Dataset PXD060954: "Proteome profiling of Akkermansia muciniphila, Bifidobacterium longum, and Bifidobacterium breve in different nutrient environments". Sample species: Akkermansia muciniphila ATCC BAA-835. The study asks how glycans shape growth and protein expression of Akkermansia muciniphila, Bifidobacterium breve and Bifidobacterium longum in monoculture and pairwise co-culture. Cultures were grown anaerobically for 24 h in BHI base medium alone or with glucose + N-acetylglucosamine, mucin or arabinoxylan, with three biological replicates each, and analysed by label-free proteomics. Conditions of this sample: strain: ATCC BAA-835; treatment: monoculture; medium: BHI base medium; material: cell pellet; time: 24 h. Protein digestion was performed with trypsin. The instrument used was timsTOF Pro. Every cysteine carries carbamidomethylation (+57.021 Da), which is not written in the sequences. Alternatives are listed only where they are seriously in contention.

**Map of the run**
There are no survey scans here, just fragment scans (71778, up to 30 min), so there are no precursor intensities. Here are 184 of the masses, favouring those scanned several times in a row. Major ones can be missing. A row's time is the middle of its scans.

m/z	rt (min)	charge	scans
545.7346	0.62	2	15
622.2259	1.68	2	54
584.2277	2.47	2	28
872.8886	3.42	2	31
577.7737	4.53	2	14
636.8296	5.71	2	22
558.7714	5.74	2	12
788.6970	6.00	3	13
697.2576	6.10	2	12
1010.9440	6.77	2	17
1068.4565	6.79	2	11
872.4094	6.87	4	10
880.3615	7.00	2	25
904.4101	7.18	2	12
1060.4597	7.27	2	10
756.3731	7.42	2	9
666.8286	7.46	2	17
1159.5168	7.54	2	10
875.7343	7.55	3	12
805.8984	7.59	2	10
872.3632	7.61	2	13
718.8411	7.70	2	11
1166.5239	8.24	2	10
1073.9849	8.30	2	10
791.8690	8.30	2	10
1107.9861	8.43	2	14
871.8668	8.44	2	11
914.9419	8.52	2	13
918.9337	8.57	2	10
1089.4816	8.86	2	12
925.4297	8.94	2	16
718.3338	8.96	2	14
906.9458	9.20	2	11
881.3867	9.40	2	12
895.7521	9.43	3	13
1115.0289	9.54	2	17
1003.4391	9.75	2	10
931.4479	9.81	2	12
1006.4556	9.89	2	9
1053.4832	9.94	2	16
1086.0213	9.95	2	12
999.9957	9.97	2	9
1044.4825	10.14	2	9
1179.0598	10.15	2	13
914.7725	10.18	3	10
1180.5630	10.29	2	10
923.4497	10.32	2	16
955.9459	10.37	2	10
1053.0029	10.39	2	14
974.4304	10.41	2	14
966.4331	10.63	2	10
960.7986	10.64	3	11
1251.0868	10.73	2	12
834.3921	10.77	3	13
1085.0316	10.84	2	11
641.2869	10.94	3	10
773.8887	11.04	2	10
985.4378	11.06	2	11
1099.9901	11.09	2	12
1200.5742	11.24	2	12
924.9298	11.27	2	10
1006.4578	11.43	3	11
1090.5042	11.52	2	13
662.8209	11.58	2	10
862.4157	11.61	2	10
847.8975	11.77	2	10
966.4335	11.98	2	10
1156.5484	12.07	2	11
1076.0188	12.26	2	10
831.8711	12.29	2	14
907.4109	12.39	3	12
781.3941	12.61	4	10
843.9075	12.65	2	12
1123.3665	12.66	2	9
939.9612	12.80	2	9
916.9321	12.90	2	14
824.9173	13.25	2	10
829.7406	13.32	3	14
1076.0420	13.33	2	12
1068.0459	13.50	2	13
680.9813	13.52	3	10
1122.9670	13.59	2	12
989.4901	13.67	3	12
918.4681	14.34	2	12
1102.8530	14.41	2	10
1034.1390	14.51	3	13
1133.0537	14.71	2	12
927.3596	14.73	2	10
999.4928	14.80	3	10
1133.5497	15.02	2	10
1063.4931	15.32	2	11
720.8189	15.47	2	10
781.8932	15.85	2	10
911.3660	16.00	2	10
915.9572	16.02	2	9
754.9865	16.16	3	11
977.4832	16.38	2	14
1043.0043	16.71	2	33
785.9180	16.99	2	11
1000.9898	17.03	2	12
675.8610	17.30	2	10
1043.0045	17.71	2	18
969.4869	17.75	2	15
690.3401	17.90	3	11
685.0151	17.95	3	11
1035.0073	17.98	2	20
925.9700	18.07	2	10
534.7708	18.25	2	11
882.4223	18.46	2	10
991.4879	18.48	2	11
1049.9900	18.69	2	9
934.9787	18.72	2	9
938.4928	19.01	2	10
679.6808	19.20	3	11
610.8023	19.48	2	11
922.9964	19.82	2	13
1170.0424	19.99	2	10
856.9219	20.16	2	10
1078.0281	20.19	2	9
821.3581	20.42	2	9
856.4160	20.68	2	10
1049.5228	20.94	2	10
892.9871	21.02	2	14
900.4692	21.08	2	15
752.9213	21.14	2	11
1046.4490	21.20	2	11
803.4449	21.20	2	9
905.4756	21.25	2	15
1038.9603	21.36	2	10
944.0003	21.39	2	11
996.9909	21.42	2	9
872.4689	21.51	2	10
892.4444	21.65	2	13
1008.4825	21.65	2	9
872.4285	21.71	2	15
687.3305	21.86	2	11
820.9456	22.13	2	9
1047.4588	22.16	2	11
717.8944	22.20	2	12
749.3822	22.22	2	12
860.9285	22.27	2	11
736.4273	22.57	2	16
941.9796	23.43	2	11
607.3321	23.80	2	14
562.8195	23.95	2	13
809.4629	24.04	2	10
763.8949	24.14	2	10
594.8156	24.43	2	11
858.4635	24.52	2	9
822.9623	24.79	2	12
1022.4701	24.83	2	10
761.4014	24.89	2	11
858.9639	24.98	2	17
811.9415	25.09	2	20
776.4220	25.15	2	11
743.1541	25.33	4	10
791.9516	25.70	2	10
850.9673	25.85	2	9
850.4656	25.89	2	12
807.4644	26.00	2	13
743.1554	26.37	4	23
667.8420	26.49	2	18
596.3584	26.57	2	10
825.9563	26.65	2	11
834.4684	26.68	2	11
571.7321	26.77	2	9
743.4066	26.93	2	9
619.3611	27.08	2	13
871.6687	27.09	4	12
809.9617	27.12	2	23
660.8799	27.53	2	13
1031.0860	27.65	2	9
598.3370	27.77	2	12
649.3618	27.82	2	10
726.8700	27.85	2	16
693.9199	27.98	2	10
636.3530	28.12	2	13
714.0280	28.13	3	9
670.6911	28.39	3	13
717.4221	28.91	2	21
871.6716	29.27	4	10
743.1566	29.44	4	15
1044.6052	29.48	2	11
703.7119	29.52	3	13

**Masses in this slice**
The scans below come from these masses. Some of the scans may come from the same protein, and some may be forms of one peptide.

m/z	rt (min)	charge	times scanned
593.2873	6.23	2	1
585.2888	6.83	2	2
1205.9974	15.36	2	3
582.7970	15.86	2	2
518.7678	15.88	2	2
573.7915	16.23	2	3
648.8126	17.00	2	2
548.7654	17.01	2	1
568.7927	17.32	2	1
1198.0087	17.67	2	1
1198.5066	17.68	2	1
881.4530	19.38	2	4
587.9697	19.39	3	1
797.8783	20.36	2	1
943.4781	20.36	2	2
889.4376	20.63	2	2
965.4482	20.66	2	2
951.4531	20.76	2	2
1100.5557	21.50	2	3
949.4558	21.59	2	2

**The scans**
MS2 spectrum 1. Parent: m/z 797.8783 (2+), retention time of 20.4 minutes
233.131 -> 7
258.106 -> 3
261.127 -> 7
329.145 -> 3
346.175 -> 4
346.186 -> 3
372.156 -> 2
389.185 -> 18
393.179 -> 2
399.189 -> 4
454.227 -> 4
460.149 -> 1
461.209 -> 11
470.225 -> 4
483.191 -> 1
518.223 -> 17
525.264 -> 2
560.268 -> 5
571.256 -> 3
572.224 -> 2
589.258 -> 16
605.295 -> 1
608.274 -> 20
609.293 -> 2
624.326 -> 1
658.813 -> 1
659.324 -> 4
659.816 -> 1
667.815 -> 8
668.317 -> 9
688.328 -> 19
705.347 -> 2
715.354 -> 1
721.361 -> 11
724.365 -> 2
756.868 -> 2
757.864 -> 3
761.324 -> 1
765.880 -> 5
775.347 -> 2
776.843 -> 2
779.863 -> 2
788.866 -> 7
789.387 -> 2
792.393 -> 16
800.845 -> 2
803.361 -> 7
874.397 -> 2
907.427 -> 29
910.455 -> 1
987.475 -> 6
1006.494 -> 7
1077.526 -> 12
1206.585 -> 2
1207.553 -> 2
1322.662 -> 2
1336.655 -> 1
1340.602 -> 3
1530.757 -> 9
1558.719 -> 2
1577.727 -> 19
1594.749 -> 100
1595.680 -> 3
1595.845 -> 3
Annotation: 233.131 a2; 258.106 internal QE; 261.127 b2; 329.145 internal QEA; 346.186 y3; 372.156 b3-NH3; 389.185 b3; 454.227 b4-CH4SO; 461.209 y4; 518.223 b4; 525.264 b5-CH4SO; 571.256 b5-H2O; 589.258 b5; 608.274 y5; 658.813 y12-H2O^2; 667.815 y12^2; 668.317 y12^2 M+1; 688.328 b6; 715.354 y13-H2O^2; 721.361 y6; 724.365 y13^2; 765.880 p-CH4SO^2; 788.866 p-H2O^2; 792.393 y7; 803.361 b7; 874.397 b8; 907.427 y8; 987.475 b9; 1006.494 y9; 1077.526 y10; 1206.585 y11; 1594.749 p
Assignment: M(ox)LQEAVDALFDNGR, near certain, 99%

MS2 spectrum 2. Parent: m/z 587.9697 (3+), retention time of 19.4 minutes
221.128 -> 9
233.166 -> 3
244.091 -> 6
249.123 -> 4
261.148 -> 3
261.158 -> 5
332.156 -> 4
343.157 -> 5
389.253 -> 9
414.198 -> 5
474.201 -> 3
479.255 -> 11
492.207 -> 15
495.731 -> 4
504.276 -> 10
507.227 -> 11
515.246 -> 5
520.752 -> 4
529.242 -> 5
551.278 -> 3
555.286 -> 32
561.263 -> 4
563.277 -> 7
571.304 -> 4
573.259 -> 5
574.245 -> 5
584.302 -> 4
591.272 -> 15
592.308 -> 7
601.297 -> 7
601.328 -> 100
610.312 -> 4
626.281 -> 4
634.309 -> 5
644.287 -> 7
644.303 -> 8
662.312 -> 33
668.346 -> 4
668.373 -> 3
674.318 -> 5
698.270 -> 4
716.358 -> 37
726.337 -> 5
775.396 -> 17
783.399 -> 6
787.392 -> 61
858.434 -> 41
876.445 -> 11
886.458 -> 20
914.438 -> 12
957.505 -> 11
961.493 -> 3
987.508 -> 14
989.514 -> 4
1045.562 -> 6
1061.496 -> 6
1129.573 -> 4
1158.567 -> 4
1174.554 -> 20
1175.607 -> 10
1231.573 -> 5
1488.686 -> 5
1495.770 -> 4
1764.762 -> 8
Annotation: 221.128 a2; 244.091 internal DQ; 249.123 b2; 389.253 y3; 414.198 internal DQVA; 474.201 b4-H2O; 492.207 b4; 504.276 y4; 563.277 a5; 573.259 b5-H2O; 574.245 b5-NH3; 584.302 y5-NH3; 591.272 b5; 601.328 y5; 644.303 b6-H2O; 662.312 b6; 716.358 y6; 775.396 b7; 787.392 y7; 858.434 b8-H2O; 876.445 b8; 886.458 y8; 957.505 b9-H2O; 987.508 y9; 1495.770 y14-H2O
Assignment: TFDQVAITVADPDTIR, near certain, 99%
Probable co-eluting peptide: FLMDIPPADR/2 at m/z 587.80, with 261.158 b2; 507.227 b4; 555.286 y5; 668.373 y6; 783.399 y7; 914.438 y8

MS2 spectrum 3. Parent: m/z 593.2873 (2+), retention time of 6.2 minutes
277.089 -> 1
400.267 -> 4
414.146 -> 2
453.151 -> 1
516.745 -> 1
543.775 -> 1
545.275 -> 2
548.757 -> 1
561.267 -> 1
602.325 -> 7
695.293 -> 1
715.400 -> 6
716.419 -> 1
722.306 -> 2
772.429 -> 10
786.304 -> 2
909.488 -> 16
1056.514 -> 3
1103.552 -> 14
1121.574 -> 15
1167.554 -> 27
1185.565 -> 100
Annotation: 277.089 b2; 400.267 y3; 414.146 b3; 453.151 b4-H2O; 602.325 y5; 715.400 y6; 722.306 b7-CH4SO; 772.429 y7; 786.304 b7; 909.488 y8; 1056.514 y9; 1185.565 p
Assignment: EM(ox)HGLSDKPR, near certain, 99%

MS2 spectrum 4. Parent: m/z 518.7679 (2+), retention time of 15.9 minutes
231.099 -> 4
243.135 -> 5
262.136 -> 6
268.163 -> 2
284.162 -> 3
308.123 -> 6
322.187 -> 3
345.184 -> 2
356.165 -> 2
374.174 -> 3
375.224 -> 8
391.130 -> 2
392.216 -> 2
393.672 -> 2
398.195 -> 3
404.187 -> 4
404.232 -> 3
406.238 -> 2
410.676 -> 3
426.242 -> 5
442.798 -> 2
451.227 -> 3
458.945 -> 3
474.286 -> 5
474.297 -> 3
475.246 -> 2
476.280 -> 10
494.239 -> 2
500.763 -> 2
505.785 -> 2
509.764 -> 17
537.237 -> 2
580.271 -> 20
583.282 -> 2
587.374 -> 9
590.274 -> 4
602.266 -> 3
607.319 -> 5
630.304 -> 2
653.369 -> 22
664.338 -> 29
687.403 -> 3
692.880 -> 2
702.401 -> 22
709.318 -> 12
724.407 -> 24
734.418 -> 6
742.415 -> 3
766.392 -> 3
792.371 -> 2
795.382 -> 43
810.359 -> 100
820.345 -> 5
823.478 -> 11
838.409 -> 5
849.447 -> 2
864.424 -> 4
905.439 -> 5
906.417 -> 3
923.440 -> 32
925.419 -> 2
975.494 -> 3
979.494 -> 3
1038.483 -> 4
Annotation: 322.187 y2; 451.227 y3; 509.764 p-H2O^2; 580.271 y4; 709.318 y5; 810.359 y6; 905.439 y7-H2O; 906.417 y7-NH3; 923.440 y7
Assignment: ILTEEEFR, near certain, 99%

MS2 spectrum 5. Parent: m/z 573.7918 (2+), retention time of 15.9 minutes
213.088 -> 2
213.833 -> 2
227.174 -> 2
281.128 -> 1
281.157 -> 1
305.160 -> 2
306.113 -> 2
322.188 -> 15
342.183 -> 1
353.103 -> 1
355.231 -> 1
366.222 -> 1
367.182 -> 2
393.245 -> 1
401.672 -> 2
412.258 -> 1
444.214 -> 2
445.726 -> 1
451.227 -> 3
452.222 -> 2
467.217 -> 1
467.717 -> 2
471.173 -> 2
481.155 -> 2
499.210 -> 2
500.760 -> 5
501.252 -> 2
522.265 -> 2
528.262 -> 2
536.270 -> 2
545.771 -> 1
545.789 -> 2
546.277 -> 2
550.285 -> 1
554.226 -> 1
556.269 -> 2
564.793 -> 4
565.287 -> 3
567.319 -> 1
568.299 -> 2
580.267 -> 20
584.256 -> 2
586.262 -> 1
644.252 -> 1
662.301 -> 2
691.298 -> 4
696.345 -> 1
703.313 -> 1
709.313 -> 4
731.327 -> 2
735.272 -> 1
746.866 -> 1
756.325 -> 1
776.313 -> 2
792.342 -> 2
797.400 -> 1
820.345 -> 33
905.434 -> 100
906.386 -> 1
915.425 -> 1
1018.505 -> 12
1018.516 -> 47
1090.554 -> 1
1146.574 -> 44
Against scan 4, the neutral mass is about 110.05 Da heavier. Recurring here: scan 4's y2, y3, y4 and y5.
Annotation: 227.174 internal IL; 305.160 y2-NH3; 322.188 y2; 355.231 b4; 444.214 y7-H2O^2; 451.227 y3; 471.173 internal T(-h2o)EEE; 500.760 y8-H2O^2; 501.252 y8-NH3^2; 536.270 y9-H2O^2; 564.793 p-H2O^2; 565.287 p-NH3^2; 567.319 b6; 580.267 y4; 691.298 y5-H2O; 696.345 b7; 709.313 y5; 792.342 y6; 905.434 y7; 1018.516 y8; 1146.574 p
Assignment: GAILT(-h2o)EEEFR, likely, 75%; alternatively GAILTE(-h2o)EEFR, long shot, 15%
The site of the modification is ambiguous.

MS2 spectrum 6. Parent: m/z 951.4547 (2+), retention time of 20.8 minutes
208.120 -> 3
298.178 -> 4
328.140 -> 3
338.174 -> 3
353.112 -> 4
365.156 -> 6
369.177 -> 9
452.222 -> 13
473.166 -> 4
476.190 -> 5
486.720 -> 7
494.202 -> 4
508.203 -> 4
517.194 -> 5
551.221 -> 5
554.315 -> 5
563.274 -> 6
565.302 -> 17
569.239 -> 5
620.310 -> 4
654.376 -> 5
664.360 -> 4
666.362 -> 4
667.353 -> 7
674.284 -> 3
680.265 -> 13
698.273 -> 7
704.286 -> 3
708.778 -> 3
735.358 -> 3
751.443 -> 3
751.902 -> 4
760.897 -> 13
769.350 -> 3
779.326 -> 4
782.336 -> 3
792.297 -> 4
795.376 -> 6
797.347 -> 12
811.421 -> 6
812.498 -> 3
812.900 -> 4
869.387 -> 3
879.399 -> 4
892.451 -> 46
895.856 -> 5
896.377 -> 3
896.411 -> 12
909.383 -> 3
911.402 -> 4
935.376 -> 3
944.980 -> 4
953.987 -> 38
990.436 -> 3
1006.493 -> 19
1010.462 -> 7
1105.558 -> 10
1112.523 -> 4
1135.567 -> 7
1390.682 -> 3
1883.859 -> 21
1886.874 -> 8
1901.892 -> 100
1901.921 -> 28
Annotation: 452.222 y3; 494.202 b4-H2O; 551.221 b5-H2O; 565.302 y4; 569.239 b5; 666.362 y5; 667.353 y11^2; 680.265 b6-H2O; 698.273 b6; 769.350 a7; 779.326 b7-H2O; 797.347 b7; 812.900 y14^2; 892.451 y7; 896.411 b8; 1006.493 y8; 1010.462 b9; 1105.558 y9; 1390.682 y12; 1901.892 p
Assignment: SW(kyn)SFGEVVNPETINYR, very likely, 85%; alternatively anything else, long shot, 15%

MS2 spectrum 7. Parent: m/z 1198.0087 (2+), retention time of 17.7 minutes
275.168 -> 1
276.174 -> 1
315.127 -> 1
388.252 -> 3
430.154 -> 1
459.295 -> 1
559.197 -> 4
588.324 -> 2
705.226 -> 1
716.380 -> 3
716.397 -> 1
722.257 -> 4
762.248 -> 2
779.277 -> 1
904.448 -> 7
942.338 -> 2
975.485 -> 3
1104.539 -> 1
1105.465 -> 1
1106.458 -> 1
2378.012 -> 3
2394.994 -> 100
Annotation: 275.168 y2; 315.127 b3; 388.252 y3; 430.154 b4; 559.197 b5; 588.324 y5; 705.226 b6-NH3; 716.380 y7; 722.257 b6; 762.248 b7-NH3; 779.277 b7; 904.448 y9; 942.338 b8; 975.485 y10; 1105.465 y20^2; 2394.994 p
Assignment: NAEDEYGYDSFEAGMGAEAIQK, very likely, 90%

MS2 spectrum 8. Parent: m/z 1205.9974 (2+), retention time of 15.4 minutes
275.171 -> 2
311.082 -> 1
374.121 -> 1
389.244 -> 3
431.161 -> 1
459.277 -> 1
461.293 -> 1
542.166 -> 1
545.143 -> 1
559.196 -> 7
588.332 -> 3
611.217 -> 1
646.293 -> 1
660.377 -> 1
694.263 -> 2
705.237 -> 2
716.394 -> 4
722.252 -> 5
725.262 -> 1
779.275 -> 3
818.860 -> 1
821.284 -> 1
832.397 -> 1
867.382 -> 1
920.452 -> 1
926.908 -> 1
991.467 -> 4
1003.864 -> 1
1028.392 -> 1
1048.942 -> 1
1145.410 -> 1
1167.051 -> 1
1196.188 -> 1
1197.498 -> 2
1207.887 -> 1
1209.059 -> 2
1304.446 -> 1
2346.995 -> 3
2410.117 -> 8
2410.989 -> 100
Relative to scan 7, this peptide measures about 15.98 Da heavier. Shared peaks include that scan's b5, b6, b7, y2, y5 and y7.
Annotation: 275.171 y2; 542.166 b5-NH3; 559.196 b5; 588.332 y5; 694.263 a6; 705.237 b6-NH3; 716.394 y7; 722.252 b6; 779.275 b7; 920.452 y9; 926.908 y17^2; 1048.942 y19^2; 1197.498 p-NH3^2; 2410.989 p
Assignment: NAEDEYGYDSFEAGM(ox)GAEAIQK, very likely, 90%

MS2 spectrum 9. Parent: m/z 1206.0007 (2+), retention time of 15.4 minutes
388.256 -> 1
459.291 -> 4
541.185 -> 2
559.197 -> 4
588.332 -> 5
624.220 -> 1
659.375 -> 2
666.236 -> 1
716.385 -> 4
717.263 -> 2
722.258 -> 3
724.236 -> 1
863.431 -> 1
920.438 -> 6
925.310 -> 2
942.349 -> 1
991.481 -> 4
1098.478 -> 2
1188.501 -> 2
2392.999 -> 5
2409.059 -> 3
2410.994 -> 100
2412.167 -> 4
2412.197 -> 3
The same precursor as scan 8 and at about the same time. Recurring here: scan 8's b5, b6, y5, y7 and y9.
Annotation: 388.256 y3; 459.291 y4; 541.185 b5-H2O; 559.197 b5; 588.332 y5; 659.375 y6; 716.385 y7; 722.258 b6; 863.431 y8; 920.438 y9; 925.310 b8-NH3; 942.349 b8; 991.481 y10; 2410.994 p
Assignment: NAEDEYGYDSFEAGM(ox)GAEAIQK, near certain, 99%

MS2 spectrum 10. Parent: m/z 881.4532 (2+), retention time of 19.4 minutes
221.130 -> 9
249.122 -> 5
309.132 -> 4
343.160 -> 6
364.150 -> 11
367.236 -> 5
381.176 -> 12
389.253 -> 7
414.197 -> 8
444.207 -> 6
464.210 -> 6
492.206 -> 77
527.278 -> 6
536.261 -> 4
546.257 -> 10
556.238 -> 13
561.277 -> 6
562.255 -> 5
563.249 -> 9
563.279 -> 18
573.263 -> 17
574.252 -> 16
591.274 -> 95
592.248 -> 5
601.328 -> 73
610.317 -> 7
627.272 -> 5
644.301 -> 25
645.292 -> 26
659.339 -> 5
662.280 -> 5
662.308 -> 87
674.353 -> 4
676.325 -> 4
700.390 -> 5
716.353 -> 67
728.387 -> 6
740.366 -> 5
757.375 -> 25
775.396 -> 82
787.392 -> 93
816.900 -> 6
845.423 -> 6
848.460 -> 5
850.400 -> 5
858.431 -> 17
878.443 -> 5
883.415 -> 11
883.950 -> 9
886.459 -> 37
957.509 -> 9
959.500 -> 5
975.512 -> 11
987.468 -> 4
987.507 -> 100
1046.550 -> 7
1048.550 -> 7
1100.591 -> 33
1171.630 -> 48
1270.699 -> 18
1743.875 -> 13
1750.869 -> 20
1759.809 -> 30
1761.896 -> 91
Same neutral mass as scan 2, in a different charge state and at about the same time. Shared peaks include that scan's b6, b7, y3, y5, y6, y7, y8 and y9.
Annotation: 221.130 a2; 249.122 b2; 343.160 internal DQV; 364.150 b3; 389.253 y3; 414.197 internal DQVA; 464.210 a4; 492.206 b4; 563.279 a5; 573.263 b5-H2O; 574.252 b5-NH3; 591.274 b5; 601.328 y5; 644.301 b6-H2O; 645.292 b6-NH3; 662.308 b6; 716.353 y6; 775.396 b7; 787.392 y7; 858.431 b8-H2O; 886.459 y8; 957.509 b9-H2O; 975.512 b9; 987.507 y9; 1046.550 b10; 1100.591 y10; 1171.630 y11; 1270.699 y12; 1761.896 p
Assignment: TFDQVAITVADPDTIR, near certain, 99%

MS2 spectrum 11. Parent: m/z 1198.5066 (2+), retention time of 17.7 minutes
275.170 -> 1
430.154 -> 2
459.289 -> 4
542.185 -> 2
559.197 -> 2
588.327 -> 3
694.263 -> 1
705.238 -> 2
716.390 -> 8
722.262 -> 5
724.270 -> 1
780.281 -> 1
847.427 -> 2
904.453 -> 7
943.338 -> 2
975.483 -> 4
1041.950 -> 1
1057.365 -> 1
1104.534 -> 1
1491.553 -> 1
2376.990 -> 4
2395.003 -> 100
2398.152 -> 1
Annotation: 275.170 y2; 430.154 b4; 459.289 y4; 559.197 b5; 588.327 y5; 694.263 a6; 705.238 b6-NH3; 716.390 y7; 722.262 b6; 847.427 y8; 904.453 y9; 975.483 y10; 1057.365 b9; 1104.534 y11; 1491.553 b13; 2395.003 p
Assignment: NAEDEYGYDSFEAGMGAEAIQK as its M+1 isotope, near certain, 99%

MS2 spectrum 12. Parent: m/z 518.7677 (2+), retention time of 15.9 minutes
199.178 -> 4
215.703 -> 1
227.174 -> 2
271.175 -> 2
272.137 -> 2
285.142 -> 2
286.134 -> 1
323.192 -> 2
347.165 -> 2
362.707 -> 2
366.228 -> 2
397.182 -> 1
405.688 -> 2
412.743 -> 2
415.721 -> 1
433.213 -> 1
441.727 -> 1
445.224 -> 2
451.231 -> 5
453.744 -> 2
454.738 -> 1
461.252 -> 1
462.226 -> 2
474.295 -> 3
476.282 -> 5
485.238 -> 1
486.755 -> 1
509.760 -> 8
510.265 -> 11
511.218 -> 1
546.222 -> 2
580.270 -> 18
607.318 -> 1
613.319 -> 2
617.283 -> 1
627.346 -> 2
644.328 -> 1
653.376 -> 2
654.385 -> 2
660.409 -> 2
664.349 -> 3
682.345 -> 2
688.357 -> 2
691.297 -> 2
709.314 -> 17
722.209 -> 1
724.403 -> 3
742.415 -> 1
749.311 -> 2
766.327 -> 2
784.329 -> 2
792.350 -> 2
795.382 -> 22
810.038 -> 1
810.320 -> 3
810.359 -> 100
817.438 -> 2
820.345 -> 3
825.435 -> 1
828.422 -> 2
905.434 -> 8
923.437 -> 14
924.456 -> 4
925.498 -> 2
The same precursor as scan 4 and at about the same time. Recurring here: scan 4's y3, y4, y5, y6 and y7.
Annotation: 199.178 a2; 227.174 b2; 405.688 y6^2; 433.213 y3-H2O; 451.231 y3; 462.226 y7^2; 509.760 p-H2O^2; 510.265 p-H2O^2 M+1; 580.270 y4; 691.297 y5-H2O; 709.314 y5; 792.350 y6-H2O; 810.359 y6; 905.434 y7-H2O; 923.437 y7
Assignment: ILTEEEFR, near certain, 99%

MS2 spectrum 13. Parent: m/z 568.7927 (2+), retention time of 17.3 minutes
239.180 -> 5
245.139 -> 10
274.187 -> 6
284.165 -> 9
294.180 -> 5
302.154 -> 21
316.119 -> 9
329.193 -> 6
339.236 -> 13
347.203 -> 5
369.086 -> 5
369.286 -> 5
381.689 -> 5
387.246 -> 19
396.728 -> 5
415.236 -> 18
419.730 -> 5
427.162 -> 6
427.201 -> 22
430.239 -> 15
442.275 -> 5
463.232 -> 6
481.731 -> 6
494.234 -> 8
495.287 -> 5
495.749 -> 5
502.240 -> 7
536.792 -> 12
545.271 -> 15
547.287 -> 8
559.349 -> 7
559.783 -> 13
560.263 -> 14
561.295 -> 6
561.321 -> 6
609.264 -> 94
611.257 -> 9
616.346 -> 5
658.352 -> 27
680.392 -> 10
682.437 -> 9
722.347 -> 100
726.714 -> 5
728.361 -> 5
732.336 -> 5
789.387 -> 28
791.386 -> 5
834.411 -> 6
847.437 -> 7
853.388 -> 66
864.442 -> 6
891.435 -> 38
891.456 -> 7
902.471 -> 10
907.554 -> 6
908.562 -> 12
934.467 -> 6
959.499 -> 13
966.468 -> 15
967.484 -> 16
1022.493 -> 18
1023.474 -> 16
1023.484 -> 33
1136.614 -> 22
Annotation: 302.154 internal GLM; 329.193 y3-H2O; 347.203 y3; 415.236 b4; 427.201 y7^2; 430.239 y4-CH4SO; 494.234 y4; 536.792 p-CH4SO^2; 559.783 p-H2O^2; 609.264 y5; 658.352 y6-CH4SO; 722.347 y6; 789.387 y7-CH4SO; 853.388 y7; 891.435 b8; 902.471 y8-CH4SO; 959.499 y9-CH4SO; 966.468 y8; 1023.484 y9
Assignment: IGLMLDM(ox)TAR, near certain, 99%

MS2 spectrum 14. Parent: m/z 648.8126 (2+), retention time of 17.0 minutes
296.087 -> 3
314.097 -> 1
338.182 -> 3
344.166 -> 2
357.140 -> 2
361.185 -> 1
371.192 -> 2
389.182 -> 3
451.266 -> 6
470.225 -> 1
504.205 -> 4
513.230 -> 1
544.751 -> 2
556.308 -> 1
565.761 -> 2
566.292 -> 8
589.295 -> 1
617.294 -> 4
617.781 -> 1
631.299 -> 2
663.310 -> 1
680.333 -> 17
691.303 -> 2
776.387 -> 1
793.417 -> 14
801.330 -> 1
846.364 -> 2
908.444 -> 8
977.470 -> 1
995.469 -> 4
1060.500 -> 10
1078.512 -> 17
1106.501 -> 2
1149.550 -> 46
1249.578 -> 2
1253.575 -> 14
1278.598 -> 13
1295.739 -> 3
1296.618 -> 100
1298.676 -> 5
Annotation: 338.182 y2; 357.140 internal AT(-h2o)SD; 361.185 a4; 389.182 b4; 451.266 y3; 504.205 b5; 566.292 y4; 589.295 a6; 617.294 b6; 663.310 y5-NH3; 680.333 y5; 776.387 y6-NH3; 793.417 y6; 846.364 b8; 908.444 y7; 977.470 y8-H2O; 995.469 y8; 1060.500 y9-H2O; 1078.512 y9; 1149.550 y10; 1296.618 p
Assignment: FAT(-h2o)SDLNDLYR, likely, 75%; alternatively FATS(-h2o)DLNDLYR, long shot, 15%
The site of the modification is ambiguous.

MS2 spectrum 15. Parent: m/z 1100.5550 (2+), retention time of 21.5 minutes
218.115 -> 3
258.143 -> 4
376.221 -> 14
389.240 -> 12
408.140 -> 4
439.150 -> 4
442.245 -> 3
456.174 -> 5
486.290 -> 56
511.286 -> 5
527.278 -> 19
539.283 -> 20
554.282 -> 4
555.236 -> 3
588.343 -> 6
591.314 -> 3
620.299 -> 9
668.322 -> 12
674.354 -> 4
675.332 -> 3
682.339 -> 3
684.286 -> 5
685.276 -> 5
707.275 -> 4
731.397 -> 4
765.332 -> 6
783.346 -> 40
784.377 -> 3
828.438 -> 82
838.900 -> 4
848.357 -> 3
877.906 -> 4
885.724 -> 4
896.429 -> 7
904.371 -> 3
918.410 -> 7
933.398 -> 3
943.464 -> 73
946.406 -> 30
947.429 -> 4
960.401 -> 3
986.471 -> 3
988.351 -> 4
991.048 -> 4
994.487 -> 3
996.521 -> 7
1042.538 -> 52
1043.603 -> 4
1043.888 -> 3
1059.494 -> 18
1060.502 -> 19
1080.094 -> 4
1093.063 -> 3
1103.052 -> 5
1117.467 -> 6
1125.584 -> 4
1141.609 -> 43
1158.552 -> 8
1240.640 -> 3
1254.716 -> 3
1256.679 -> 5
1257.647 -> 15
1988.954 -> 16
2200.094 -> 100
Annotation: 258.143 y2-H2O; 376.221 b3; 389.240 y3; 408.140 internal YED; 456.174 internal YYE; 486.290 y4; 511.286 a4; 539.283 b4; 668.322 b5; 731.397 y7; 765.332 b6-H2O; 783.346 b6; 828.438 y8; 943.464 y9; 946.406 b7; 994.487 y17^2; 1042.538 y10; 1059.494 b8; 1060.502 b8 M+1; 1141.609 y11; 1158.552 b9; 1254.716 y12; 1257.647 b10; 2200.094 p
Assignment: VIYYEDYIVVDPGSTPLEK, near certain, 99%

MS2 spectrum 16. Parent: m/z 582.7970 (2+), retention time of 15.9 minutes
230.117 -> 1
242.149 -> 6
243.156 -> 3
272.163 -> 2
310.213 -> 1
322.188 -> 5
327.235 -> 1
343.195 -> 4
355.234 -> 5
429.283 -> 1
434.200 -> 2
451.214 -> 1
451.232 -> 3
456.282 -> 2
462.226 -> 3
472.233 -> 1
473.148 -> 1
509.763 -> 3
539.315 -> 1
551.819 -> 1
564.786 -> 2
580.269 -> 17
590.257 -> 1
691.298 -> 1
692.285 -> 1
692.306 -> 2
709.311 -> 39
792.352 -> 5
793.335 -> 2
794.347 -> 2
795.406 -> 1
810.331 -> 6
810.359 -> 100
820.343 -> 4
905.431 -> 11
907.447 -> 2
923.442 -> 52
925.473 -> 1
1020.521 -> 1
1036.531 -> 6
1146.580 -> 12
Relative to scan 4, the neutral mass is about 128.06 Da heavier. Shared peaks include scan 4's y2, y3, y4, y5, y6 and y7.
Annotation: 242.149 b3; 322.188 y2; 327.235 a4; 355.234 b4; 434.200 y3-NH3; 451.232 y3; 456.282 b5; 462.226 y7^2; 509.763 y8-H2O^2; 580.269 y4; 691.298 y5-H2O; 692.285 y5-NH3; 709.311 y5; 792.352 y6-H2O; 793.335 y6-NH3; 810.359 y6; 905.431 y7-H2O; 923.442 y7; 1036.531 y8
Assignment: GAILTEEEFR, near certain, 99%

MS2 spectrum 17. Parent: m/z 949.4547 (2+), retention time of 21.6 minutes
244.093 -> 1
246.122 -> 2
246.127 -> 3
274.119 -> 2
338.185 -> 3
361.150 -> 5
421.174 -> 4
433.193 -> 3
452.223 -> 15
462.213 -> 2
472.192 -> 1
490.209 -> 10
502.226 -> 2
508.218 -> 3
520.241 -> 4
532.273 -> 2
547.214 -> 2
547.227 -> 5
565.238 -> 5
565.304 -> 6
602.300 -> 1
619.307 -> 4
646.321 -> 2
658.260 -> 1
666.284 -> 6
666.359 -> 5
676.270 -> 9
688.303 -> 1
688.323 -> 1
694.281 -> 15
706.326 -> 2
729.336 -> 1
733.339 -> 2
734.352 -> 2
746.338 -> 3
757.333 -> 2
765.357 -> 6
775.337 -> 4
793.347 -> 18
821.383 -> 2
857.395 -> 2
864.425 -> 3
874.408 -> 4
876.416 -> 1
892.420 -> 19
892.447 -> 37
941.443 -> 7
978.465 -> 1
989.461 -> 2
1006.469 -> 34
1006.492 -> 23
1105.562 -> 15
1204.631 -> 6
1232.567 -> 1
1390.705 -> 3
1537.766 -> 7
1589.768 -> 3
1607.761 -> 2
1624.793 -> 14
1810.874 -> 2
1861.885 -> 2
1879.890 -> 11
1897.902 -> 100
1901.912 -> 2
Against scan 6, this peptide measures about 4.00 Da lighter. The peaks in common include that scan's y3, y4, y5, y7, y8, y9 and y12. Shifted by that mass: scan 6's b5 to 565.238, b6 to 694.281, b7 to 793.347, b8 to 892.420, b9 to 1006.469.
Annotation: 246.122 a2; 274.119 b2; 338.185 y2; 361.150 b3; 421.174 internal SFGE; 452.223 y3; 490.209 b4-H2O; 508.218 b4; 547.227 b5-H2O; 565.238 b5; 565.304 y4; 666.284 a6; 666.359 y5; 676.270 b6-H2O; 694.281 b6; 765.357 a7; 775.337 b7-H2O; 793.347 b7; 864.425 a8; 874.408 b8-H2O; 892.420 b8; 892.447 y7; 978.465 a9; 989.461 y8-NH3; 1006.469 b9; 1006.492 y8; 1105.562 y9; 1204.631 y10; 1232.567 b11; 1390.705 y12; 1537.766 y13; 1607.761 y14-NH3; 1624.793 y14; 1810.874 y15; 1897.902 p
Assignment: SWSFGEVVNPETINYR, near certain, 99%

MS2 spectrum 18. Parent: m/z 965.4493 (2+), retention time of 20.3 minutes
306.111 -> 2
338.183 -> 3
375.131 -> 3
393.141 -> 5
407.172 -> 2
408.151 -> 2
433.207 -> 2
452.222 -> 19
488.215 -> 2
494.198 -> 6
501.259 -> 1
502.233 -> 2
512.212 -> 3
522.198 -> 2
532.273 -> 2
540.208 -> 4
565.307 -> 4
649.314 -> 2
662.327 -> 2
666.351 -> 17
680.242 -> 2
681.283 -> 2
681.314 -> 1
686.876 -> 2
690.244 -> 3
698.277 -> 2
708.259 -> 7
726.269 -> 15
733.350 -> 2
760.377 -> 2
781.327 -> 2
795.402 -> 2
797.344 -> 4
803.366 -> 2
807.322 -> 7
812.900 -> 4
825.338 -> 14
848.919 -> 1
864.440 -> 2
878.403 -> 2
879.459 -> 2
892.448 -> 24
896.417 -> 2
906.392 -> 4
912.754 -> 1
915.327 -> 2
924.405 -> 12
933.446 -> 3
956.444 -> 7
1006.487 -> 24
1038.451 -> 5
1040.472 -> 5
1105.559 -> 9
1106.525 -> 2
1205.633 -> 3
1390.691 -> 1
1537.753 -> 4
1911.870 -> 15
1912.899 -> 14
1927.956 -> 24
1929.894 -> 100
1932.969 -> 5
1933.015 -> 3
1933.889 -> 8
Against scan 17, this peptide measures about 31.99 Da heavier. The peaks in common include that scan's y3, y4, y5, y7, y8, y9, y12 and y13. Moved by the same mass: that scan's b2 to 306.111, b3 to 393.141, b4 to 540.208, b6 to 726.269, b7 to 825.338.
Annotation: 306.111 b2; 338.183 y2; 375.131 b3-H2O; 393.141 b3; 433.207 internal FGEV; 452.222 y3; 512.212 a4; 522.198 b4-H2O; 540.208 b4; 565.307 y4; 666.351 y5; 698.277 a6; 708.259 b6-H2O; 726.269 b6; 760.377 y13-H2O^2; 795.402 y6; 797.344 a7; 807.322 b7-H2O; 812.900 y14^2; 825.338 b7; 892.448 y7; 896.417 a8; 906.392 b8-H2O; 924.405 b8; 956.444 p-H2O^2; 1006.487 y8; 1038.451 b9; 1105.559 y9; 1390.691 y12; 1537.753 y13; 1929.894 p
Assignment: SW(diox)SFGEVVNPETINYR, very likely, 90%

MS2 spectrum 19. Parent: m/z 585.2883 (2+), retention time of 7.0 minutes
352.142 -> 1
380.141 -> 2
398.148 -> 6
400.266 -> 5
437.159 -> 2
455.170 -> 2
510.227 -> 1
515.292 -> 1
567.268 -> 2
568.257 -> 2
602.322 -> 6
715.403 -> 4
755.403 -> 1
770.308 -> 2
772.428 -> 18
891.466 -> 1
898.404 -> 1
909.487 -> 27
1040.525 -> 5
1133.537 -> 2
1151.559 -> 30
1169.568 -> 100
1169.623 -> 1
Against scan 3, the neutral mass is about 16.00 Da lighter. Recurring here: that scan's y3, y5, y6, y7 and y8. Shifted by that mass: scan 3's b3 to 398.148, b7 to 770.308, y9 to 1040.525.
Annotation: 380.141 b3-H2O; 398.148 b3; 400.266 y3; 437.159 b4-H2O; 455.170 b4; 515.292 y4; 568.257 b5; 602.322 y5; 715.403 y6; 755.403 y7-NH3; 770.308 b7; 772.428 y7; 898.404 b8; 909.487 y8; 1040.525 y9; 1169.568 p
Assignment: EMHGLSDKPR, near certain, 99%

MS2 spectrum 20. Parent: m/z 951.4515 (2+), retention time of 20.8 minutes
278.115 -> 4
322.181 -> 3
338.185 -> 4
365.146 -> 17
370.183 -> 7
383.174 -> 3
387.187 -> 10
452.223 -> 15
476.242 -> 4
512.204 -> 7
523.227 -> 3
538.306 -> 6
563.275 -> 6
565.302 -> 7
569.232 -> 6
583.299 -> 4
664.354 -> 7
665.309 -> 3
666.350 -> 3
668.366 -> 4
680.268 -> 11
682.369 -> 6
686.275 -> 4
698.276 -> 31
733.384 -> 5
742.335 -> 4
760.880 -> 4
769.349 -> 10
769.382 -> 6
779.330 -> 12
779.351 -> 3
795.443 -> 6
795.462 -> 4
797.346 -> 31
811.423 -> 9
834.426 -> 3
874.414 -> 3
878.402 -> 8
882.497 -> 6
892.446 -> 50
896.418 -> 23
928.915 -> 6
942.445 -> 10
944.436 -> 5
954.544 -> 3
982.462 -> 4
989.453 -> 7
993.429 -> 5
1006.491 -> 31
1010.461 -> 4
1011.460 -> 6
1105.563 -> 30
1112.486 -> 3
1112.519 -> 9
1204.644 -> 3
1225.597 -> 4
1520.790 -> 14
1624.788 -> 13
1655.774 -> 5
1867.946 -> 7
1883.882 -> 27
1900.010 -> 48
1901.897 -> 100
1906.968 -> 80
Same precursor as scan 6 and at about the same time. The peaks in common include scan 6's b8, b9, y3, y4, y5, y7, y8 and y9.
Annotation: 278.115 b2; 338.185 y2; 365.146 b3; 452.223 y3; 512.204 b4; 565.302 y4; 569.232 b5; 666.350 y5; 680.268 b6-H2O; 698.276 b6; 760.880 y13-NH3^2; 769.349 a7; 769.382 y13^2; 779.330 b7-H2O; 797.346 b7; 878.402 b8-H2O; 892.446 y7; 896.418 b8; 942.445 p-H2O^2; 982.462 a9; 989.453 y8-NH3; 993.429 b9-NH3; 1006.491 y8; 1010.461 b9; 1105.563 y9; 1204.644 y10; 1624.788 y14; 1901.897 p
Assignment: SW(kyn)SFGEVVNPETINYR, very likely, 90%

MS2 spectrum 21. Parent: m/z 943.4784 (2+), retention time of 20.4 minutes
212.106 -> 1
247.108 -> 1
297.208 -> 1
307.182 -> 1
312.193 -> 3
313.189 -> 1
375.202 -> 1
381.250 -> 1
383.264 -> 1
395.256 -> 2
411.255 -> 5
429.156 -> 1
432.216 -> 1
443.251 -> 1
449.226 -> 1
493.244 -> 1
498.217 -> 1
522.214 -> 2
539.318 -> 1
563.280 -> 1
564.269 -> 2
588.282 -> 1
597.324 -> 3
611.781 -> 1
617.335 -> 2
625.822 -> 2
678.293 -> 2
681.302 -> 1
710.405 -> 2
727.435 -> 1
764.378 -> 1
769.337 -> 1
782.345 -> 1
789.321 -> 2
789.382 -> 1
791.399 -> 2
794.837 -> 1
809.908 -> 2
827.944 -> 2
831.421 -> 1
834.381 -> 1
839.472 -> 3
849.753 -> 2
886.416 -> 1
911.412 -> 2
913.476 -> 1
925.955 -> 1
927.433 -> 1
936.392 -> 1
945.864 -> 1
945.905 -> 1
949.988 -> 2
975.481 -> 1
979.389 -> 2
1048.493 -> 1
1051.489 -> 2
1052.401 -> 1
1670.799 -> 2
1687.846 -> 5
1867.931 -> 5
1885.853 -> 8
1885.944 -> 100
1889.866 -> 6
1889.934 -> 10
Annotation: 312.193 b3; 383.264 a4; 411.255 b4; 432.216 y4-NH3; 563.280 y5; 597.324 b6; 678.293 y6; 710.405 b7; 791.399 y7; 1048.493 y9; 1670.799 y15-NH3; 1687.846 y15; 1885.944 p
Assignment: PTLVADLQEQLDNTNSK, very likely, 90%

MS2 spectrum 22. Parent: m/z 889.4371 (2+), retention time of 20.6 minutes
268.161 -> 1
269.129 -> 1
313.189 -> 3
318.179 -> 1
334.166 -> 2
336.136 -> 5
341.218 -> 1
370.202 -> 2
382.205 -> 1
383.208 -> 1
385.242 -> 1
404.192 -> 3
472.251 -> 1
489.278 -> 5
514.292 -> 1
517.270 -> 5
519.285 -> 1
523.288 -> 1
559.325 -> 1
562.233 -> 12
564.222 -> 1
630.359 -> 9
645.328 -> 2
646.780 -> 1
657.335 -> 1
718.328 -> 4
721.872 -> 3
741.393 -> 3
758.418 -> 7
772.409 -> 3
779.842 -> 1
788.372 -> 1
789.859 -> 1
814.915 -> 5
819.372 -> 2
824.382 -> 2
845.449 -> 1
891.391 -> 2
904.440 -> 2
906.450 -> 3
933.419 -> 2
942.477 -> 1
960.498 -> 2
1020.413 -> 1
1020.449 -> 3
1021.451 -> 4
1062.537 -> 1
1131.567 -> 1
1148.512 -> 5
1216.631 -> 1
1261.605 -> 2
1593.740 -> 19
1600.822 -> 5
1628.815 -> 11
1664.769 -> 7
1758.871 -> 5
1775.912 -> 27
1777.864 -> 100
Annotation: 313.189 b3; 318.179 internal GFL; 336.136 y2; 370.202 b4; 404.192 internal AQGF; 489.278 a5; 517.270 b5; 562.233 y4; 630.359 b6; 718.328 y5; 721.872 b13^2; 741.393 b7-NH3; 758.418 b7; 788.372 y13-H2O^2; 814.915 b14^2; 819.372 y6; 824.382 y14-NH3^2; 845.449 b8; 933.419 y7; 942.477 b9-NH3; 1020.449 y8; 1148.512 y9; 1216.631 b11; 1261.605 y10; 1593.740 y13; 1600.822 a14; 1628.815 b14; 1664.769 y14; 1777.864 p
Assignment: LAQGFLQSNTRPEWM, near certain, 99%

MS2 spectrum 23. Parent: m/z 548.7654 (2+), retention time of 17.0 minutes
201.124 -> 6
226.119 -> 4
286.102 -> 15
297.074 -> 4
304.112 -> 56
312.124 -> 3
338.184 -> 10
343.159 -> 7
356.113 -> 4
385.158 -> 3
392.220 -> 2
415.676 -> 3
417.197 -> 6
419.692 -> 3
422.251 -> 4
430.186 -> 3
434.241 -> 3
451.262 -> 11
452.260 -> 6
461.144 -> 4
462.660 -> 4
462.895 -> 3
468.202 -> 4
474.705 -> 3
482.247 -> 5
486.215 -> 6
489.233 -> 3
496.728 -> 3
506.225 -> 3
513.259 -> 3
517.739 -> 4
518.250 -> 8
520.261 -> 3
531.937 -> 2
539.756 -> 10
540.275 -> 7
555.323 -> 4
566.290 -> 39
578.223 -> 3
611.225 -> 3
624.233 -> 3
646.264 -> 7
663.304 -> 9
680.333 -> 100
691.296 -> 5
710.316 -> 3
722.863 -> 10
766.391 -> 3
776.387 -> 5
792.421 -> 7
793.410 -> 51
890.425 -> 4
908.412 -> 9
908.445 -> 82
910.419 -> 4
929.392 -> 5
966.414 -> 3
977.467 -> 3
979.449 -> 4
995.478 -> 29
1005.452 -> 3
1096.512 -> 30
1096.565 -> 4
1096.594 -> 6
Annotation: 286.102 b3-H2O; 304.112 b3; 338.184 y2; 343.159 internal DLN; 417.197 b4; 434.241 y3-NH3; 451.262 y3; 489.233 y8-H2O^2; 506.225 internal NDLY; 539.756 p-H2O^2; 566.290 y4; 646.264 b6; 663.304 y5-NH3; 680.333 y5; 776.387 y6-NH3; 793.410 y6; 890.425 y7-H2O; 908.445 y7; 977.467 y8-H2O; 995.478 y8
Assignment: TSDLNDLYR, near certain, 99%

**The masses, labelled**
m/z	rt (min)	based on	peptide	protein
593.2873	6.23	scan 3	EM(ox)HGLSDKPR	rpoC
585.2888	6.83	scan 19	EMHGLSDKPR	rpoC
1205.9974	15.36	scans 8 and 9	NAEDEYGYDSFEAGM(ox)GAEAIQK	rpoC
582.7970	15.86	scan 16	GAILTEEEFR	rpoC
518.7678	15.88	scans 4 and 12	ILTEEEFR	rpoC
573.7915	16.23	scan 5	GAILT(-h2o)EEEFR (site uncertain)	rpoC
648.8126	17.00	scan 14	FAT(-h2o)SDLNDLYR (site uncertain)	rpoC
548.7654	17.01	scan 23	TSDLNDLYR	rpoC
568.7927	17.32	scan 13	IGLMLDM(ox)TAR	rpoC
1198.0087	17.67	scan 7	NAEDEYGYDSFEAGMGAEAIQK	rpoC
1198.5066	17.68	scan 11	NAEDEYGYDSFEAGMGAEAIQK as its M+1 isotope	rpoC
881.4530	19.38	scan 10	TFDQVAITVADPDTIR	rpoC
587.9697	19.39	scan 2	TFDQVAITVADPDTIR	rpoC
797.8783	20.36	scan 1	M(ox)LQEAVDALFDNGR	rpoC
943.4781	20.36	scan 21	PTLVADLQEQLDNTNSK	rpoC
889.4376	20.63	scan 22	LAQGFLQSNTRPEWM	rpoC
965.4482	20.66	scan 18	SW(diox)SFGEVVNPETINYR	rpoC
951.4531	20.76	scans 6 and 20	SW(kyn)SFGEVVNPETINYR	rpoC
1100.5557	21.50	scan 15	VIYYEDYIVVDPGSTPLEK	rpoC
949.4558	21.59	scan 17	SWSFGEVVNPETINYR	rpoC

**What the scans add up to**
- Scans 1, 2, 3, 4, 5, 6, 7, 8, 9, 10, 11, 12, 13, 14, 15, 16, 17, 18, 19, 20, 21, 22 and 23: 13 peptides of DNA-directed RNA polymerase subunit beta' (rpoC, B2UQY1). These scans cover residues 9-50, 127-136, 141-191, 199-215, 227-241, 264-274 and 302-315 of its 1398 residues.